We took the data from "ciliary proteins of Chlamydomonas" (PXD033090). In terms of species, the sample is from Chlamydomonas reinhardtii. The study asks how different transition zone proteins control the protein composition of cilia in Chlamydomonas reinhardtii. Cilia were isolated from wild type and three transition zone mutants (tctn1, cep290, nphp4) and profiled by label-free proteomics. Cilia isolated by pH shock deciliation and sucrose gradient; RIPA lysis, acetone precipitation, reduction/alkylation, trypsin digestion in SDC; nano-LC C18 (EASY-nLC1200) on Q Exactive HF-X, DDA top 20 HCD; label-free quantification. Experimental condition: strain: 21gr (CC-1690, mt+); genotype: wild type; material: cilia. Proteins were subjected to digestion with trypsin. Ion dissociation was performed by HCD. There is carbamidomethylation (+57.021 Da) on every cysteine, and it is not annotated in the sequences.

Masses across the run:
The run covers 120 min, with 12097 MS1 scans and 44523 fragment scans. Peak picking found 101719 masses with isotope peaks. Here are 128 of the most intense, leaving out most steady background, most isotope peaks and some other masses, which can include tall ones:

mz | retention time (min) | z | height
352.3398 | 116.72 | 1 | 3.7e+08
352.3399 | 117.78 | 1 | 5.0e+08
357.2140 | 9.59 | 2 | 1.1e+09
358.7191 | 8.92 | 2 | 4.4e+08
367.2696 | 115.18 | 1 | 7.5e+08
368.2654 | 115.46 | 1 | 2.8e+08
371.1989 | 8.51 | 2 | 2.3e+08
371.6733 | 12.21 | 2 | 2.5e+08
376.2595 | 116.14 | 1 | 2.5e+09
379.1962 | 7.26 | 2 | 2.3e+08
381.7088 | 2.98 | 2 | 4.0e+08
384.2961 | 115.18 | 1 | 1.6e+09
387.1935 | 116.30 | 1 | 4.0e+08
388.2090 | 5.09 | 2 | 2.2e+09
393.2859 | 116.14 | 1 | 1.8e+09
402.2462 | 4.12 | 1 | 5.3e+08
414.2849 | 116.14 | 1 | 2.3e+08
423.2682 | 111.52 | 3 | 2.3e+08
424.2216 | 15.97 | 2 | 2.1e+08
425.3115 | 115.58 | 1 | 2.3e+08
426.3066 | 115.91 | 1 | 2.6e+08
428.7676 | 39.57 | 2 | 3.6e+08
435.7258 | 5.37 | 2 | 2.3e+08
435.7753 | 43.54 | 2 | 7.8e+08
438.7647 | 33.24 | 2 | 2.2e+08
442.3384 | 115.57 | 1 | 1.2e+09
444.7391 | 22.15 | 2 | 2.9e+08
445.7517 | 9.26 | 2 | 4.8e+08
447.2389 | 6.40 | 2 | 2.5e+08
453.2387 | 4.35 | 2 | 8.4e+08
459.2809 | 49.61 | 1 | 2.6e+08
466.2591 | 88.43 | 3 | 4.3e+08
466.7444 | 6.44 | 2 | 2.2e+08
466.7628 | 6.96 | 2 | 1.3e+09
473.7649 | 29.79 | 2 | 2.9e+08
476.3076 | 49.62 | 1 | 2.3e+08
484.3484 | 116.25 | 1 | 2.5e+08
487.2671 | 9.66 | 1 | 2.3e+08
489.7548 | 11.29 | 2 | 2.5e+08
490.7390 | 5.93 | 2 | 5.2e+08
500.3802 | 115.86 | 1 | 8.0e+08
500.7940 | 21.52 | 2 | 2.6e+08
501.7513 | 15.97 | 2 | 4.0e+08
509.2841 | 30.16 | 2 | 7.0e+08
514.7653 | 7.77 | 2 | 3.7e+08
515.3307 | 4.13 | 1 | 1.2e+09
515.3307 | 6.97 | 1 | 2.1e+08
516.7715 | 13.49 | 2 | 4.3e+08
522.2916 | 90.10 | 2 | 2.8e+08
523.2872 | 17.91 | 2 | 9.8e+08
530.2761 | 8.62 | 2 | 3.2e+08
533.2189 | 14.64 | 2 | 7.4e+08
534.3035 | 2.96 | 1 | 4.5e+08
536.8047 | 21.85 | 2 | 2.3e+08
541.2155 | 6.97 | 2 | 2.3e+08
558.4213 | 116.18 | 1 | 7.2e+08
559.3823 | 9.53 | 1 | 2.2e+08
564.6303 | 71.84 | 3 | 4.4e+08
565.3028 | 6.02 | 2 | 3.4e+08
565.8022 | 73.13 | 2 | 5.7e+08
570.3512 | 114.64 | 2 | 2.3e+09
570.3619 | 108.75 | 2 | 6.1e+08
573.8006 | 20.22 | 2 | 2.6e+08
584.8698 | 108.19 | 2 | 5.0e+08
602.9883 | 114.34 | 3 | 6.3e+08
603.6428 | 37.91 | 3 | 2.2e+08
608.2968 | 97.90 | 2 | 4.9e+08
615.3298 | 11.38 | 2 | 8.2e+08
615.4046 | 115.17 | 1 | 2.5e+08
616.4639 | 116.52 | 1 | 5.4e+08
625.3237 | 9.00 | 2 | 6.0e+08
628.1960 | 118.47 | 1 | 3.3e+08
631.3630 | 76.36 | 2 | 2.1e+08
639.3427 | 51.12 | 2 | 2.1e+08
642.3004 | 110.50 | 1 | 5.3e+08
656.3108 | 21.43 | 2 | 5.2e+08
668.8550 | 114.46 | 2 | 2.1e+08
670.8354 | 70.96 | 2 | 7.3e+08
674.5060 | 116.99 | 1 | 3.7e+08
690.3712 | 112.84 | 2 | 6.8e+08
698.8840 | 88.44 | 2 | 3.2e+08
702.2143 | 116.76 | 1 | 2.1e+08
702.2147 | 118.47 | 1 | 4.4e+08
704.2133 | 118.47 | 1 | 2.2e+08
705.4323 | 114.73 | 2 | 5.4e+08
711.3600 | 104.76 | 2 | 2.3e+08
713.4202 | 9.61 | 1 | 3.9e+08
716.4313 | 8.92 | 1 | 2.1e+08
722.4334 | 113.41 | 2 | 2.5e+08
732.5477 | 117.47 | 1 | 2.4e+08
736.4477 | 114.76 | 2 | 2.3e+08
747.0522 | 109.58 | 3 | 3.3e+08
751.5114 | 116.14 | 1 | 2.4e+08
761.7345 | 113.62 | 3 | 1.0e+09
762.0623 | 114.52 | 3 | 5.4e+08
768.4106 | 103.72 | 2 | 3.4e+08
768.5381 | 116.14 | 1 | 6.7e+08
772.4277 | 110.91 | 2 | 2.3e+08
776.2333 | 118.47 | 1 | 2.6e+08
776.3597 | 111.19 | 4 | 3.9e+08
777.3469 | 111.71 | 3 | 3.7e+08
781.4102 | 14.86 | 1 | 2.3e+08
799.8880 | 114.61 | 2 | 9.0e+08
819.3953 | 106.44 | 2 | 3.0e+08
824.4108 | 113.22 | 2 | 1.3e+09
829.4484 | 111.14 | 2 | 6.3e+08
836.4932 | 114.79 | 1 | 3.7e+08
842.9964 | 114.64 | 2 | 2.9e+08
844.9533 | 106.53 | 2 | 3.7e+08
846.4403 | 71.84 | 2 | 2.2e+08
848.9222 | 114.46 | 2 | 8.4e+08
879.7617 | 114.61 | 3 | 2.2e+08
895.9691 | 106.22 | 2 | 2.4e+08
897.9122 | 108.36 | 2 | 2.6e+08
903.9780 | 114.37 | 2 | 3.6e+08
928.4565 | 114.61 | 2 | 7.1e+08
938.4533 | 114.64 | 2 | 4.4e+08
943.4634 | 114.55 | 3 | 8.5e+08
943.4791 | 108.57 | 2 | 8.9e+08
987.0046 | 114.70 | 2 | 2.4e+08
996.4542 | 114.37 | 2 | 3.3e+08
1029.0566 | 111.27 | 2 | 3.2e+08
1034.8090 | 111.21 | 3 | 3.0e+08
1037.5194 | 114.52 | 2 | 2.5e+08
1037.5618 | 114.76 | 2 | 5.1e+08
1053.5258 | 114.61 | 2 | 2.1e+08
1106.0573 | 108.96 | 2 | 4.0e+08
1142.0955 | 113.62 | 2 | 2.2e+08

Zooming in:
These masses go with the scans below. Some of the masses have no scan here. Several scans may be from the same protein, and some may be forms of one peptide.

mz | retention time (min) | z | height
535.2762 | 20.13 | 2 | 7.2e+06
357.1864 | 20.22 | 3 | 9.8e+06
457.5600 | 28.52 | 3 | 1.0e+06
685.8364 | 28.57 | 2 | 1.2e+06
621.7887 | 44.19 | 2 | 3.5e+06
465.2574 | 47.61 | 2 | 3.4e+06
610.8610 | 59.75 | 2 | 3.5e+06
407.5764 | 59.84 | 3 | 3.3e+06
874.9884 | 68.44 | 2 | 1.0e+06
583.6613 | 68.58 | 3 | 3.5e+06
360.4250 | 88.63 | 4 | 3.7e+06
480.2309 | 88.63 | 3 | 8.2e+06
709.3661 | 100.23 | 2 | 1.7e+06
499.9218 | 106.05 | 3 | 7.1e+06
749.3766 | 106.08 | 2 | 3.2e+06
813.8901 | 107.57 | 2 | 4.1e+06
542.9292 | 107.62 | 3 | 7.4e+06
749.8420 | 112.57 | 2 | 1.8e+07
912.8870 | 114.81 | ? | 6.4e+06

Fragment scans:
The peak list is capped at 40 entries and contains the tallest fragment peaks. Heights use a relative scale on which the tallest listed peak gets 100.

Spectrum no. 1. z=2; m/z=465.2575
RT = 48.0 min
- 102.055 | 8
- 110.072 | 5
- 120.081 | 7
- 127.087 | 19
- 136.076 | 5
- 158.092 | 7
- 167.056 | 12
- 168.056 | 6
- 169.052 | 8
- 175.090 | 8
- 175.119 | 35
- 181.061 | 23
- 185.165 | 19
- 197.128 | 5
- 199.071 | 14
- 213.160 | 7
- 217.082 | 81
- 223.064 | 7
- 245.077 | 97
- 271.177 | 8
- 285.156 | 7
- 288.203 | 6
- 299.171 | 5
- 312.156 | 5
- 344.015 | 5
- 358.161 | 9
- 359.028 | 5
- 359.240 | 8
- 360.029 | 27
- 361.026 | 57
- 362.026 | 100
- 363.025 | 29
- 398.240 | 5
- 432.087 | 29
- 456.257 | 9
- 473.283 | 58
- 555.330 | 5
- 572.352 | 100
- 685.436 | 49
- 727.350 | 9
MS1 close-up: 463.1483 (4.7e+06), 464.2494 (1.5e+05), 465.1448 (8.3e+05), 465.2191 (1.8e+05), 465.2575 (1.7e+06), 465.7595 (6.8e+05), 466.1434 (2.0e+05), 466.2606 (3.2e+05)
Assignments: y1 +R = 175.119; y2 +L = 288.203; y3 +A = 359.240; y4 +N = 473.283; y5 +V = 572.352; y6 +I = 685.436; b2 +DE = 245.077; b3 +I = 358.161; y1-NH3 = 158.092; y2-NH3 = 271.177; y5-NH3 = 555.330; a2 = 217.082; int. IV-CO = 185.165; int. IV = 213.160; int. VNA = 285.156; int. NAL = 299.171; int. IVNA = 398.240; imm E = 102.055
Matches:
- DEIVNALR | 99%

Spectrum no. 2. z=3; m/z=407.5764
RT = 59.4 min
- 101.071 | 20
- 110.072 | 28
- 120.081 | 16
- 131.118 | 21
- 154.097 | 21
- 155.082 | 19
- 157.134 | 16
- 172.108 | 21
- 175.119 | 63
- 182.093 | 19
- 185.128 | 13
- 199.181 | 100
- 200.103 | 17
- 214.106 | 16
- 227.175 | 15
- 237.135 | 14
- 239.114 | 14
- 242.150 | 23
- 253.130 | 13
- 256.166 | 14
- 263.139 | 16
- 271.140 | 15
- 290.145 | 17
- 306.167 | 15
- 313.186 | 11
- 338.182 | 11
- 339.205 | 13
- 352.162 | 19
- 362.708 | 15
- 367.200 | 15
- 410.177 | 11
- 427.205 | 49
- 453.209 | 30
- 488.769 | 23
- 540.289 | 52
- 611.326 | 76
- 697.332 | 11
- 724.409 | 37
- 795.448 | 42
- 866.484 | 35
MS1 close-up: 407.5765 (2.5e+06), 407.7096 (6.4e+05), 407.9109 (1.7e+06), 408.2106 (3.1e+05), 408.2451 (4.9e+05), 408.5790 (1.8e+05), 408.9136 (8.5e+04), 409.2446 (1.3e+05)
Assignments: y1 +R = 175.119; y2 +D = 290.145; y3 +H = 427.205; y3²⁺ = 214.106; y4 +L = 540.289; y5 +A = 611.326; y5²⁺ = 306.167; y6 +L = 724.409; y6²⁺ = 362.708; y7 +A = 795.448; y8 +A = 866.484; b2 +IL = 227.175; y3-NH3 = 410.177; y9-H2O²⁺ = 488.769; a2 = 199.181; int. AL-CO = 157.134; int. QA-CO = 172.108; int. AL = 185.128; int. QA = 200.103; int. LQ = 242.150; int. AAL = 256.166; int. QAA = 271.140; int. LQA = 313.186; imm Q = 101.071; imm H = 110.072
Matches:
- ILQAALALHDR | 99%

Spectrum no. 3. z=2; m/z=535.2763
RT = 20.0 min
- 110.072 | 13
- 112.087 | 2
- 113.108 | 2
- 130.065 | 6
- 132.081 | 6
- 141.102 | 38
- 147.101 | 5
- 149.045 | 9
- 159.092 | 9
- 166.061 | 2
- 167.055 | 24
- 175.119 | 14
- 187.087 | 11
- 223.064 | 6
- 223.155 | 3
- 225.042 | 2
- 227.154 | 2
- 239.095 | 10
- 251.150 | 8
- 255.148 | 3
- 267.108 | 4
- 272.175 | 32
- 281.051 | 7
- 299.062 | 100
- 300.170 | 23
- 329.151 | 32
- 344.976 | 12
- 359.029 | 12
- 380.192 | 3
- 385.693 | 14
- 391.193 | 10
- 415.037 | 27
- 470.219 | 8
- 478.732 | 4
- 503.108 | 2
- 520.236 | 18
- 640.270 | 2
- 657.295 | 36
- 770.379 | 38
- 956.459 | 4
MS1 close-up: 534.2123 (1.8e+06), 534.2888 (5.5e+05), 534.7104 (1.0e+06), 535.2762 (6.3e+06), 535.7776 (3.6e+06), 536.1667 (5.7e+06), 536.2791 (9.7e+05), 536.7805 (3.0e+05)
Assignments: y1 +R = 175.119; y3 +SE = 391.193; y4 +E = 520.236; y5 +H = 657.295; y5²⁺ = 329.151; y6 +L = 770.379; y6²⁺ = 385.693; y7 +W = 956.459; y7²⁺ = 478.732; b2 +LW = 300.170; y5-NH3 = 640.270; y7-NH3²⁺ = 470.219; a2 = 272.175; int. LH-CO = 223.155; int. LH = 251.150; int. HE = 267.108; int. LHE = 380.192; imm H = 110.072; imm R-NH3 = 112.087; imm W = 159.092
Matches:
- LWLHESER | 99%

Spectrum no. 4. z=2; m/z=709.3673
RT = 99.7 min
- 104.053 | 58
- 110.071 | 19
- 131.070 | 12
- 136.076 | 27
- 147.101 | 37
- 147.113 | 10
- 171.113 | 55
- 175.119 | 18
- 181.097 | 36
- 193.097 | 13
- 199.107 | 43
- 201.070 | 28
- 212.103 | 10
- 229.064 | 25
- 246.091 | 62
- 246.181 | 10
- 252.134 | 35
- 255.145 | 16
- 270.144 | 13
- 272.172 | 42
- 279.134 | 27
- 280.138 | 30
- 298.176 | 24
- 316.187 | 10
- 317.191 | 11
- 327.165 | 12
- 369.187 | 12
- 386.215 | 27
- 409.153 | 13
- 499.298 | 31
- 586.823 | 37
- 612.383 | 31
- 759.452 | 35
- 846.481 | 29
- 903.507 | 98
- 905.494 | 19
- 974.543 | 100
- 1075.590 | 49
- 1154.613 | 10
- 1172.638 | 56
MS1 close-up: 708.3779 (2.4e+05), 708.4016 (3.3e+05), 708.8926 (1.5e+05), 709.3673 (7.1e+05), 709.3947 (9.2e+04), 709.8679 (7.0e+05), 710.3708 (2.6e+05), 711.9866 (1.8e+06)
Assignments: y1 +R = 175.119; y2 +P = 272.172; y3 +N = 386.215; y4 +I = 499.298; y5 +I = 612.383; y6 +F = 759.452; y7 +S = 846.481; y8 +G = 903.507; y9 +A = 974.543; y10 +T = 1075.590; y11 +P = 1172.638; y11²⁺ = 586.823; b2 +MN = 246.091; y2-NH3 = 255.145; y3-NH3 = 369.187; b2-NH3 = 229.064; int. PT-CO = 171.113; int. PT-H2O = 181.097; int. PT = 199.107; int. NP = 212.103; int. PTA-H2O = 252.134; int. PTA = 270.144; int. PTAG = 327.165; imm M = 104.053
Matches:
- MNPTAGSFIINPR | 99%

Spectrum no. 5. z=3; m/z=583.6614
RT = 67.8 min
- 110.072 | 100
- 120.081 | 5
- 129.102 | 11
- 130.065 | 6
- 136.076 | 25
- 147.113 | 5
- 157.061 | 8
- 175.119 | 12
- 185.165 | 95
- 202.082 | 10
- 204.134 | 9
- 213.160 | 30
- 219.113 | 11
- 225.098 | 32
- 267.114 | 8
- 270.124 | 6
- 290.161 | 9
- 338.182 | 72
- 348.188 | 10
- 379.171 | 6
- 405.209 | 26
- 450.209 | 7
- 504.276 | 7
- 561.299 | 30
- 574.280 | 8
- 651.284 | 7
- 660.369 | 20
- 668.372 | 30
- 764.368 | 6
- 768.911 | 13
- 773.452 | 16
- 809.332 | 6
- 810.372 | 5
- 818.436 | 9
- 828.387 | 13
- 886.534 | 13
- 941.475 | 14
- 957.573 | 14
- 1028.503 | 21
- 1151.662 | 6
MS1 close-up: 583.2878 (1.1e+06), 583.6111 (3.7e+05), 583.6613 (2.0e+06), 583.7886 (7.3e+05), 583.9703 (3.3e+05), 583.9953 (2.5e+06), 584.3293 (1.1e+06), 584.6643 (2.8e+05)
Assignments: y1 +K = 147.113; y2 +G = 204.134; y4 +GS = 348.188; y5 +G = 405.209; y6 +V = 504.276; y7 +G = 561.299; y8 +V = 660.369; y9 +L = 773.452; y10 +L = 886.534; y11 +A = 957.573; y13 +GH = 1151.662; y15²⁺ +PS = 668.372; y17²⁺ +SN = 768.911; b2 +IV = 213.160; y1-H2O = 129.102; a2 = 185.165; int. SN = 202.082; int. PSGH = 379.171; int. PSGHA = 450.209; imm H = 110.072
Matches:
- IVSNPSGHALLVGVGGSGK | 99%

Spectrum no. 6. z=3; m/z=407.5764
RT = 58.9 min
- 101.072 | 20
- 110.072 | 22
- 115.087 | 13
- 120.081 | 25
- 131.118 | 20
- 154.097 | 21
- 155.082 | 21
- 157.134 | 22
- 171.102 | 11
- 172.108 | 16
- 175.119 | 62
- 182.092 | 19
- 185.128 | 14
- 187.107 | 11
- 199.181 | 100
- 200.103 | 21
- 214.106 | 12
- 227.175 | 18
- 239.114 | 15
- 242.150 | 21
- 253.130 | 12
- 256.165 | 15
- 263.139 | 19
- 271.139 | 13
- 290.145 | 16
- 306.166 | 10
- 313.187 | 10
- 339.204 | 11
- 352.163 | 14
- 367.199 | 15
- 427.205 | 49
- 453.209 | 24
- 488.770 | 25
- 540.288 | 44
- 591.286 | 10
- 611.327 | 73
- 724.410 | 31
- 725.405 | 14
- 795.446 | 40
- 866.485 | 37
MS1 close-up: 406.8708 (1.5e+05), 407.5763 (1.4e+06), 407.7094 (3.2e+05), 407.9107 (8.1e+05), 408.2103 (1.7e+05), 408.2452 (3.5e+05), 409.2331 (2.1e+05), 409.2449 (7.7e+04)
Same precursor as scan 2. Shared peaks include scan 2's y3, y3²⁺, y4, y5, y5²⁺, y6, y7 and y8.
Assignments: y1 +R = 175.119; y2 +D = 290.145; y3 +H = 427.205; y3²⁺ = 214.106; y4 +L = 540.288; y5 +A = 611.327; y5²⁺ = 306.166; y6 +L = 724.410; y7 +A = 795.446; y8 +A = 866.485; b2 +IL = 227.175; y9-H2O²⁺ = 488.770; a2 = 199.181; int. AL-CO = 157.134; int. QA-CO = 172.108; int. AL = 185.128; int. QA = 200.103; int. LQ = 242.150; int. AAL = 256.165; int. QAA = 271.139; int. LQA = 313.187; imm Q = 101.072; imm H = 110.072
Matches:
- ILQAALALHDR | 99%

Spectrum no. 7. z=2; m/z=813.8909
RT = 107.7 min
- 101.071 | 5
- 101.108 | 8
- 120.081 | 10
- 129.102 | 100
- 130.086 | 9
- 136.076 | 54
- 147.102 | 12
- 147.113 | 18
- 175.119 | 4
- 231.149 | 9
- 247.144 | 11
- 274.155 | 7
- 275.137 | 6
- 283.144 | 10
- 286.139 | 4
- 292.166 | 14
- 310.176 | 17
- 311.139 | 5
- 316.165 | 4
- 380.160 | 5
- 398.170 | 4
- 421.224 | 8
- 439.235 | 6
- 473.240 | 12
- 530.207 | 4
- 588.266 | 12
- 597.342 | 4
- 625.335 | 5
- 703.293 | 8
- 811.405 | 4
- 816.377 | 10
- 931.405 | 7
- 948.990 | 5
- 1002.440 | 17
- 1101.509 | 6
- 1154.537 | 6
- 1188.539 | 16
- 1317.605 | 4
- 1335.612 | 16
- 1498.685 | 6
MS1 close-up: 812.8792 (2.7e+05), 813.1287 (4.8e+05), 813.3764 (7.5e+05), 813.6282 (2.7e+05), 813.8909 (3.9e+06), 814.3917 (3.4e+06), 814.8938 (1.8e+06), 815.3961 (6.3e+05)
Assignments: y1 +K = 147.113; y2 +Y = 310.176; y3 +Y = 473.240; y4 +D = 588.266; y5 +D = 703.293; y6 +I = 816.377; y7 +D = 931.405; y8 +A = 1002.440; y9 +V = 1101.509; y10 +S = 1188.539; y11 +F = 1335.612; y12 +Y = 1498.685; b2 +KY = 292.166; b3 +F = 439.235; b5 +SV = 625.335; b7 +AD = 811.405; b10 +IDD = 1154.537; b11 +Y = 1317.605; y1-H2O = 129.102; y1-NH3 = 130.086; b2-H2O = 274.155; b2-NH3 = 275.137; b3-H2O = 421.224; a1 = 101.108; a5 = 597.342; int. YF-CO = 283.144; int. VAD = 286.139; int. YF = 311.139; int. YFS-H2O = 380.160; int. YFS = 398.170; imm F = 120.081; imm Y = 136.076
Matches:
- KYFSVADIDDYYK | 99%

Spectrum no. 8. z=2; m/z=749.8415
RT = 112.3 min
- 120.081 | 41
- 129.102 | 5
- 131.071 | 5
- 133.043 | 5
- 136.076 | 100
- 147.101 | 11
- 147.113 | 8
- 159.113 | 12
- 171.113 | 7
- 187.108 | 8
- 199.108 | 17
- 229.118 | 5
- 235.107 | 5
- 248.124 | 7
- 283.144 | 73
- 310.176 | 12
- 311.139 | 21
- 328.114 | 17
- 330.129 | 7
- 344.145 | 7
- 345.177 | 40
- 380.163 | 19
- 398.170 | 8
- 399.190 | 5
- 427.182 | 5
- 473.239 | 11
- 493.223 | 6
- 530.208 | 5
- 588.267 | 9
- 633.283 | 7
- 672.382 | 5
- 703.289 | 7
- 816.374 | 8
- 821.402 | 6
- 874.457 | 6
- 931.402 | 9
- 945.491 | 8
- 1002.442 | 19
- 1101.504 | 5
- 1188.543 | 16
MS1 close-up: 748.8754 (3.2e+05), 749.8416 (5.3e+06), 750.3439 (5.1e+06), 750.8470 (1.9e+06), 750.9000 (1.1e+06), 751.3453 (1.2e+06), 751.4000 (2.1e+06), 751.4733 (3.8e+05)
Against scan 7, the neutral mass is about 128.10 Da lighter. The peaks in common include scan 7's y3, y4, y5, y6, y7, y8, y9 and y10. Moved by the same mass: scan 7's b3 to 311.139 (b2 here).
Assignments: y1 +K = 147.113; y2 +Y = 310.176; y3 +Y = 473.239; y4 +D = 588.267; y5 +D = 703.289; y6 +I = 816.374; y7 +D = 931.402; y8 +A = 1002.442; y9 +V = 1101.504; y10 +S = 1188.543; b2 +YF = 311.139; b3 +S = 398.170; y1-H2O = 129.102; b3-H2O = 380.163; a2 = 283.144; int. SV-CO = 159.113; int. VA = 171.113; int. SV = 187.108; int. DI = 229.118; int. FS = 235.107; int. DID = 344.145; imm F = 120.081; imm Y = 136.076
Matches:
- YFSVADIDDYYK | 99%

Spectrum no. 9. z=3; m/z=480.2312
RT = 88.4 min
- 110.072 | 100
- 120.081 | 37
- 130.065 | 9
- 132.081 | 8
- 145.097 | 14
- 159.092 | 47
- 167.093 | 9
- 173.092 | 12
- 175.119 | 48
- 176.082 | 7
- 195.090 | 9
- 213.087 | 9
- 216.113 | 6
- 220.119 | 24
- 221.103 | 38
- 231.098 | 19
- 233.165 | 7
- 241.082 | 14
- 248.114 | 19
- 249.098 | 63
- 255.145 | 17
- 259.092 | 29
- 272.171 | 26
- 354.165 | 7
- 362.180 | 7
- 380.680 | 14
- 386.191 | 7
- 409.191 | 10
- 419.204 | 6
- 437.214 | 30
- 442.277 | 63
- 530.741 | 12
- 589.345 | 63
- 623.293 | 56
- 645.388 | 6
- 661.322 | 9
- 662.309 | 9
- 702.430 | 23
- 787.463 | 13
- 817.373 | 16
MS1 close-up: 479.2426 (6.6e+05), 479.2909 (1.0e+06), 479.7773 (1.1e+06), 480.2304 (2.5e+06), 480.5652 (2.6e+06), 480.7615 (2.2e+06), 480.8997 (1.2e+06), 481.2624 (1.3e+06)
Assignments: y1 +R = 175.119; y3 +FD = 437.214; y4 +W = 623.293; y5²⁺ +H = 380.680; y6 +G = 817.373; y6²⁺ = 409.191; y8²⁺ +GW = 530.741; y8³⁺ = 354.165; b2-H2O = 248.114; b2-NH3 = 249.098; b3-NH3 = 362.180; b4-NH3 = 419.204; b6-H2O = 661.322; b6-NH3 = 662.309; imm H = 110.072; imm F = 120.081; imm W = 159.092
Matches:
- QHLGWGHWFDR | 99%

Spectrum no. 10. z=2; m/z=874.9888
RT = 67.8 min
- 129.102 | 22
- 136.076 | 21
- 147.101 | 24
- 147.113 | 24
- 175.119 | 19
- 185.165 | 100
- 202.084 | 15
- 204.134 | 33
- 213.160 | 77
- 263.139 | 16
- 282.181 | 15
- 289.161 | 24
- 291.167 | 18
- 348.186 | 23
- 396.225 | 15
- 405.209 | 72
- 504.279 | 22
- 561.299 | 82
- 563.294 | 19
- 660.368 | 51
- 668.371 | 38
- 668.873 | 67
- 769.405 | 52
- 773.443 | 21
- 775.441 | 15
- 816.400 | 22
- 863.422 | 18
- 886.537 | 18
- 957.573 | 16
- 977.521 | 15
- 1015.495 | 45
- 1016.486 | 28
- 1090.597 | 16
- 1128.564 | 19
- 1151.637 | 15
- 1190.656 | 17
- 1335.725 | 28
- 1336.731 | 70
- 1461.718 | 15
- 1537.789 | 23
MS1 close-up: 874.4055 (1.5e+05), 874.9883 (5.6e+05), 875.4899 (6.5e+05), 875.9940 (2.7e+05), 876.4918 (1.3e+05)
Same neutral mass as scan 5, at another charge and at about the same time. Recurring here: scan 5's y5, y6, y7, y8, y9, y10, y11 and y15²⁺.
Assignments: y1 +K = 147.113; y2 +G = 204.134; y3 +S = 291.167; y4 +G = 348.186; y5 +G = 405.209; y6 +V = 504.279; y7 +G = 561.299; y8 +V = 660.368; y9 +L = 773.443; y10 +L = 886.537; y11 +A = 957.573; y15 = 1335.725; y15²⁺ = 668.371; b2 +IV = 213.160; y1-H2O = 129.102; b3-H2O = 282.181; b4-H2O = 396.225; a2 = 185.165; int. SN = 202.084; int. PSGHAL = 563.294
Matches:
- IVSNPSGHALLVGVGGSGK | 99%

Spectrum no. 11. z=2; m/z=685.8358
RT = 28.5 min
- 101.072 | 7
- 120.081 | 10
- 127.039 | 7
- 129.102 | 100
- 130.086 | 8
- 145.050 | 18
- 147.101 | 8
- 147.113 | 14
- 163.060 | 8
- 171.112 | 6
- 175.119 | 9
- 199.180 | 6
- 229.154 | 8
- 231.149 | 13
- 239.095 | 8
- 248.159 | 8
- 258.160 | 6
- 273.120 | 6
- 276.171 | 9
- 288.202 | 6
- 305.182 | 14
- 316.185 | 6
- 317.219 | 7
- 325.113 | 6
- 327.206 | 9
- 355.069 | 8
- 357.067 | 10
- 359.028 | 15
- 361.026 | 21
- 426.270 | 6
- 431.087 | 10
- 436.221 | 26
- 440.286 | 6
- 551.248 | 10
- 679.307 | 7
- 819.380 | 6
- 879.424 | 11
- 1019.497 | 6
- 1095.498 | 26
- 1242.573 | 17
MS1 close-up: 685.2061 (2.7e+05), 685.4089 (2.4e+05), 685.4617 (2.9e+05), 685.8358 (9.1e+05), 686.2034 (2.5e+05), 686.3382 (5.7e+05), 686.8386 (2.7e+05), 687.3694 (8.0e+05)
Assignments: y1 +K = 147.113; y2 +T = 248.159; y3 +G = 305.182; y4 +M = 436.221; y5 +D = 551.248; y6 +Q = 679.307; y8 +SI = 879.424; y10 +SE = 1095.498; y11 +F = 1242.573; b2 +KF = 276.171; y1-H2O = 129.102; y1-NH3 = 130.086; b2-H2O = 258.160; imm Q = 101.072; imm F = 120.081
Matches:
- KFSESIQDMGTK | 99%

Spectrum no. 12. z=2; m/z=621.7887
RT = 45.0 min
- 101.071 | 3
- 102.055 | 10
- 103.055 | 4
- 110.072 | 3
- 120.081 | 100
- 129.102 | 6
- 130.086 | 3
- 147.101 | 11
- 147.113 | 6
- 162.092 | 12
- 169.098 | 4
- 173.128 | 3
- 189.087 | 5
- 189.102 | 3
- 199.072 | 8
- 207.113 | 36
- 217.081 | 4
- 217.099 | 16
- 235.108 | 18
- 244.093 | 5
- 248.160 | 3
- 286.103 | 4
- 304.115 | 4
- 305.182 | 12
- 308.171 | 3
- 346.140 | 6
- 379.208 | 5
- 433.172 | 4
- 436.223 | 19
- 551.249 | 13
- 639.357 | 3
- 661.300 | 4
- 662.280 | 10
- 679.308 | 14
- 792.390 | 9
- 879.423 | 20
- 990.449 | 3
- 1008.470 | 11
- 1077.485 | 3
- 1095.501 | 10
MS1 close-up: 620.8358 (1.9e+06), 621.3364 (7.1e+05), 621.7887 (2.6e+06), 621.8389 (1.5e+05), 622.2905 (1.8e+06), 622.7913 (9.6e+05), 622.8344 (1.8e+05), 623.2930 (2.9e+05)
Compared with scan 11, the neutral mass is about 128.09 Da lighter. Shared peaks include that scan's y1, y2, y3, y4, y5, y6, y8 and y10.
Assignments: y1 +K = 147.113; y2 +T = 248.160; y3 +G = 305.182; y4 +M = 436.223; y5 +D = 551.249; y6 +Q = 679.308; y7 +I = 792.390; y8 +S = 879.423; y9 +E = 1008.470; y10 +S = 1095.501; b2 +FS = 235.108; y1-H2O = 129.102; y1-NH3 = 130.086; y6-H2O = 661.300; y6-NH3 = 662.280; y9-H2O = 990.449; y10-H2O = 1077.485; b2-H2O = 217.099; b3-H2O = 346.140; b4-H2O = 433.172; a2 = 207.113; int. SE-CO = 189.087; int. SE-H2O = 199.072; int. SE = 217.081; int. QD = 244.093; int. SES-H2O = 286.103; int. SES = 304.115; imm Q = 101.071; imm E = 102.055; imm F = 120.081
Matches:
- FSESIQDMGTK | 99%

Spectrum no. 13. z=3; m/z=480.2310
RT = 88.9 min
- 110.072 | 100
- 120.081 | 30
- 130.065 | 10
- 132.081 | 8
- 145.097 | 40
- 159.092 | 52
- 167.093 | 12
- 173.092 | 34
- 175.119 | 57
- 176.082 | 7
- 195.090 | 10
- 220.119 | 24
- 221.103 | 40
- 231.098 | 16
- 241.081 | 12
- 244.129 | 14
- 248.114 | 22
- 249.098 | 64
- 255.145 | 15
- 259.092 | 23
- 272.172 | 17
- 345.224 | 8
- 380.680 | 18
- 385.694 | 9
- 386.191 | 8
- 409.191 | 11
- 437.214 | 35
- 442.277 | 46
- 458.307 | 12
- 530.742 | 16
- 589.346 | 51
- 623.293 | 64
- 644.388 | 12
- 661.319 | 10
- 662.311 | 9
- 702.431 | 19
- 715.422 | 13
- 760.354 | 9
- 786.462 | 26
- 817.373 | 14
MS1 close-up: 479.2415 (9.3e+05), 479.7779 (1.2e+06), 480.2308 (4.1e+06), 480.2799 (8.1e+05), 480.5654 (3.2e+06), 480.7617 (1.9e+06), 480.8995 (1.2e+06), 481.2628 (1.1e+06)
The same precursor as scan 9. The peaks in common include that scan's y1, y3, y4, y5²⁺, y6, y6²⁺ and y8²⁺.
Assignments: y1 +R = 175.119; y3 +FD = 437.214; y4 +W = 623.293; y5 +H = 760.354; y5²⁺ = 380.680; y6 +G = 817.373; y6²⁺ = 409.191; y8²⁺ +GW = 530.742; b2-H2O = 248.114; b2-NH3 = 249.098; b6-H2O = 661.319; b6-NH3 = 662.311; int. GH-CO = 167.093; int. GH = 195.090; imm H = 110.072; imm F = 120.081; imm W = 159.092
Matches:
- QHLGWGHWFDR | 99%
Another precursor seems to contribute: TAAAWLGLR (2+), giving b2 = 173.092; b3 = 244.129; y3 = 345.224; y4 = 458.307; y5 = 644.388; y6 = 715.422; y7 = 786.462

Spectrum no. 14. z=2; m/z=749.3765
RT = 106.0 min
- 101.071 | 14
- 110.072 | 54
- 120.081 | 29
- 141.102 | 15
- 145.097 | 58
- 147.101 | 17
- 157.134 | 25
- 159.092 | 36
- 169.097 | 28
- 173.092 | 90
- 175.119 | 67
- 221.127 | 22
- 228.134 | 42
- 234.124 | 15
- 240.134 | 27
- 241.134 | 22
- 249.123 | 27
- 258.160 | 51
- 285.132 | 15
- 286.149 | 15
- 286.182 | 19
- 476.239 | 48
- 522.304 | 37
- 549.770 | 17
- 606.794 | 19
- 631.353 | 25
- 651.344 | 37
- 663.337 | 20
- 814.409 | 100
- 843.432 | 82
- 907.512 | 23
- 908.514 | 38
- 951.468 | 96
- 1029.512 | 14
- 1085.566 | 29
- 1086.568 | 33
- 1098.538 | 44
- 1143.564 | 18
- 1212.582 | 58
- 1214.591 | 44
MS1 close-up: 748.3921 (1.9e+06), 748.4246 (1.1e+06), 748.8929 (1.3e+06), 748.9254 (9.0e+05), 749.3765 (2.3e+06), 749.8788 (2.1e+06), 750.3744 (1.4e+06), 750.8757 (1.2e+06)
Assignments: y1 +R = 175.119; y4 +FTV = 522.304; y5 +E = 651.344; y6 +Y = 814.409; y7 +H = 951.468; y7²⁺ = 476.239; y8 +F = 1098.538; y8²⁺ = 549.770; y9 +N = 1212.582; y9²⁺ = 606.794; y10²⁺ +I = 663.337; b2 +TA = 173.092; a2 = 145.097; int. FT-CO = 221.127; int. IN = 228.134; int. FT = 249.123; int. FH = 285.132; imm H = 110.072; imm F = 120.081
Matches:
- TAINFHYEFTVR | 99%
Another precursor seems to contribute: WVANWPDAVGQTR (2+), giving y6 = 631.353; y8 = 843.432; y9 = 1029.512; y11 = 1214.591

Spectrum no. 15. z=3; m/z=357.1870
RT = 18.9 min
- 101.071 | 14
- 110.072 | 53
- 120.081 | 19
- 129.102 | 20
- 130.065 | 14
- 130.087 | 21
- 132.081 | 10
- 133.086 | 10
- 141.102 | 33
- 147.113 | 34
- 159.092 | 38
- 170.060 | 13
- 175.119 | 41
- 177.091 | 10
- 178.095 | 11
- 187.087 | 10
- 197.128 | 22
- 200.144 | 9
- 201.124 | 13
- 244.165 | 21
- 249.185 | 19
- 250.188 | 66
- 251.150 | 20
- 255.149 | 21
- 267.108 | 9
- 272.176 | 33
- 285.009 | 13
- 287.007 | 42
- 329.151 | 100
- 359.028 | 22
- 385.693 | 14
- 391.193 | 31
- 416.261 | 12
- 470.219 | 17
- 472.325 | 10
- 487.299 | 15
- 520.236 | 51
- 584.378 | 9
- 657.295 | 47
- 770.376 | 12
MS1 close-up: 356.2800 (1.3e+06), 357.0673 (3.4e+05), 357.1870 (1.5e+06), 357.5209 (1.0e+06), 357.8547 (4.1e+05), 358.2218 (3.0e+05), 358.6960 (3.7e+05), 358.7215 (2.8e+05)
The same neutral mass as scan 3, in a different charge state. The peaks in common include scan 3's y1, y3, y4, y5, y5²⁺, y6 and y6²⁺.
Assignments: y1 +R = 175.119; y3 +SE = 391.193; y4 +E = 520.236; y5 +H = 657.295; y5²⁺ = 329.151; y6 +L = 770.376; y6²⁺ = 385.693; y7-NH3²⁺ = 470.219; a2 = 272.176; int. LH = 251.150; int. HE = 267.108; imm H = 110.072; imm W = 159.092
Matches:
- LWLHESER | 98%

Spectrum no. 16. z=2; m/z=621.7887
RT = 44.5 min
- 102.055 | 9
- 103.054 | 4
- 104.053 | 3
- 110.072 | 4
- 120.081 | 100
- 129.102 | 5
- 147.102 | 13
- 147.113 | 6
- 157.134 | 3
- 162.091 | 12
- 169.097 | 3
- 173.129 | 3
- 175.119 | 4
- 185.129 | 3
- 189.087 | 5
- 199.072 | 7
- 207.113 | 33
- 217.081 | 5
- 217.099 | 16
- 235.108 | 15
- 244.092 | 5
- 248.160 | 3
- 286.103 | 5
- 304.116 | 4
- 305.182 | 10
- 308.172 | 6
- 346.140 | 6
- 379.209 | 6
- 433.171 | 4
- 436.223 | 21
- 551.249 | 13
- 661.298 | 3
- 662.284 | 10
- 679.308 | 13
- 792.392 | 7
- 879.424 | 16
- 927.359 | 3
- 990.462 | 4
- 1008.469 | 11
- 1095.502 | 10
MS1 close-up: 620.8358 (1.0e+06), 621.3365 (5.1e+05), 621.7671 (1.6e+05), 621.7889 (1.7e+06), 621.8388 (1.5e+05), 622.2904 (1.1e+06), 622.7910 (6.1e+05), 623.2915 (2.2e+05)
Same precursor as scan 12. The peaks in common include that scan's y3, y4, y5, y6, y7, y8, y9 and y10.
Assignments: y1 +K = 147.113; y2 +T = 248.160; y3 +G = 305.182; y4 +M = 436.223; y5 +D = 551.249; y6 +Q = 679.308; y7 +I = 792.392; y8 +S = 879.424; y9 +E = 1008.469; y10 +S = 1095.502; b2 +FS = 235.108; y1-H2O = 129.102; y6-H2O = 661.298; y6-NH3 = 662.284; y9-H2O = 990.462; b2-H2O = 217.099; b3-H2O = 346.140; b4-H2O = 433.171; a2 = 207.113; int. SE-CO = 189.087; int. SE-H2O = 199.072; int. SE = 217.081; int. QD = 244.092; int. SES-H2O = 286.103; int. SES = 304.116; imm E = 102.055; imm M = 104.053; imm F = 120.081
Matches:
- FSESIQDMGTK | 99%

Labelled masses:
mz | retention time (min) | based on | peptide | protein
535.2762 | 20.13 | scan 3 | LWLHESER | ODA11
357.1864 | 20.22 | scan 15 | LWLHESER | ODA11
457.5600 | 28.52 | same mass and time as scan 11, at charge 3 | KFSESIQDMGTK | ODA11
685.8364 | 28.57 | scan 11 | KFSESIQDMGTK | ODA11
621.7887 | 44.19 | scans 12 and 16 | FSESIQDMGTK | ODA11
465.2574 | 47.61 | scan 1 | DEIVNALR | ODA11
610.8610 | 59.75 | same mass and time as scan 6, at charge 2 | ILQAALALHDR | ODA11
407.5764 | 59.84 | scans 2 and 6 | ILQAALALHDR | ODA11
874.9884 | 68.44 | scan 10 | IVSNPSGHALLVGVGGSGK | ODA11
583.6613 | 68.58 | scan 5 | IVSNPSGHALLVGVGGSGK | ODA11
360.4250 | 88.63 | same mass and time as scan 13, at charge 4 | QHLGWGHWFDR | ODA11
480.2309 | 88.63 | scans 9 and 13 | QHLGWGHWFDR | ODA11
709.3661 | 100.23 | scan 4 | MNPTAGSFIINPR | ODA11
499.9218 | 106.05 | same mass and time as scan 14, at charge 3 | TAINFHYEFTVR | ODA11
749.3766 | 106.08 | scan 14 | TAINFHYEFTVR | ODA11
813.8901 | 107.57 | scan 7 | KYFSVADIDDYYK | ODA11
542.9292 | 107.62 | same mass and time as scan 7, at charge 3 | KYFSVADIDDYYK | ODA11
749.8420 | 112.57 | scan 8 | YFSVADIDDYYK | ODA11
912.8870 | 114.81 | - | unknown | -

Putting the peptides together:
- Scans 1, 2, 3, 4, 5, 6, 7, 8, 9, 10, 11, 12, 13, 14, 15 and 16: 11 peptides of Dynein alpha chain, flagellar outer arm (ODA11, Q39610). These scans cover residues 2457-2467, 2484-2496, 2528-2550, 2558-2569, 2595-2602, 2627-2639, 2705-2723 and 2807-2814 of its 4499 residues.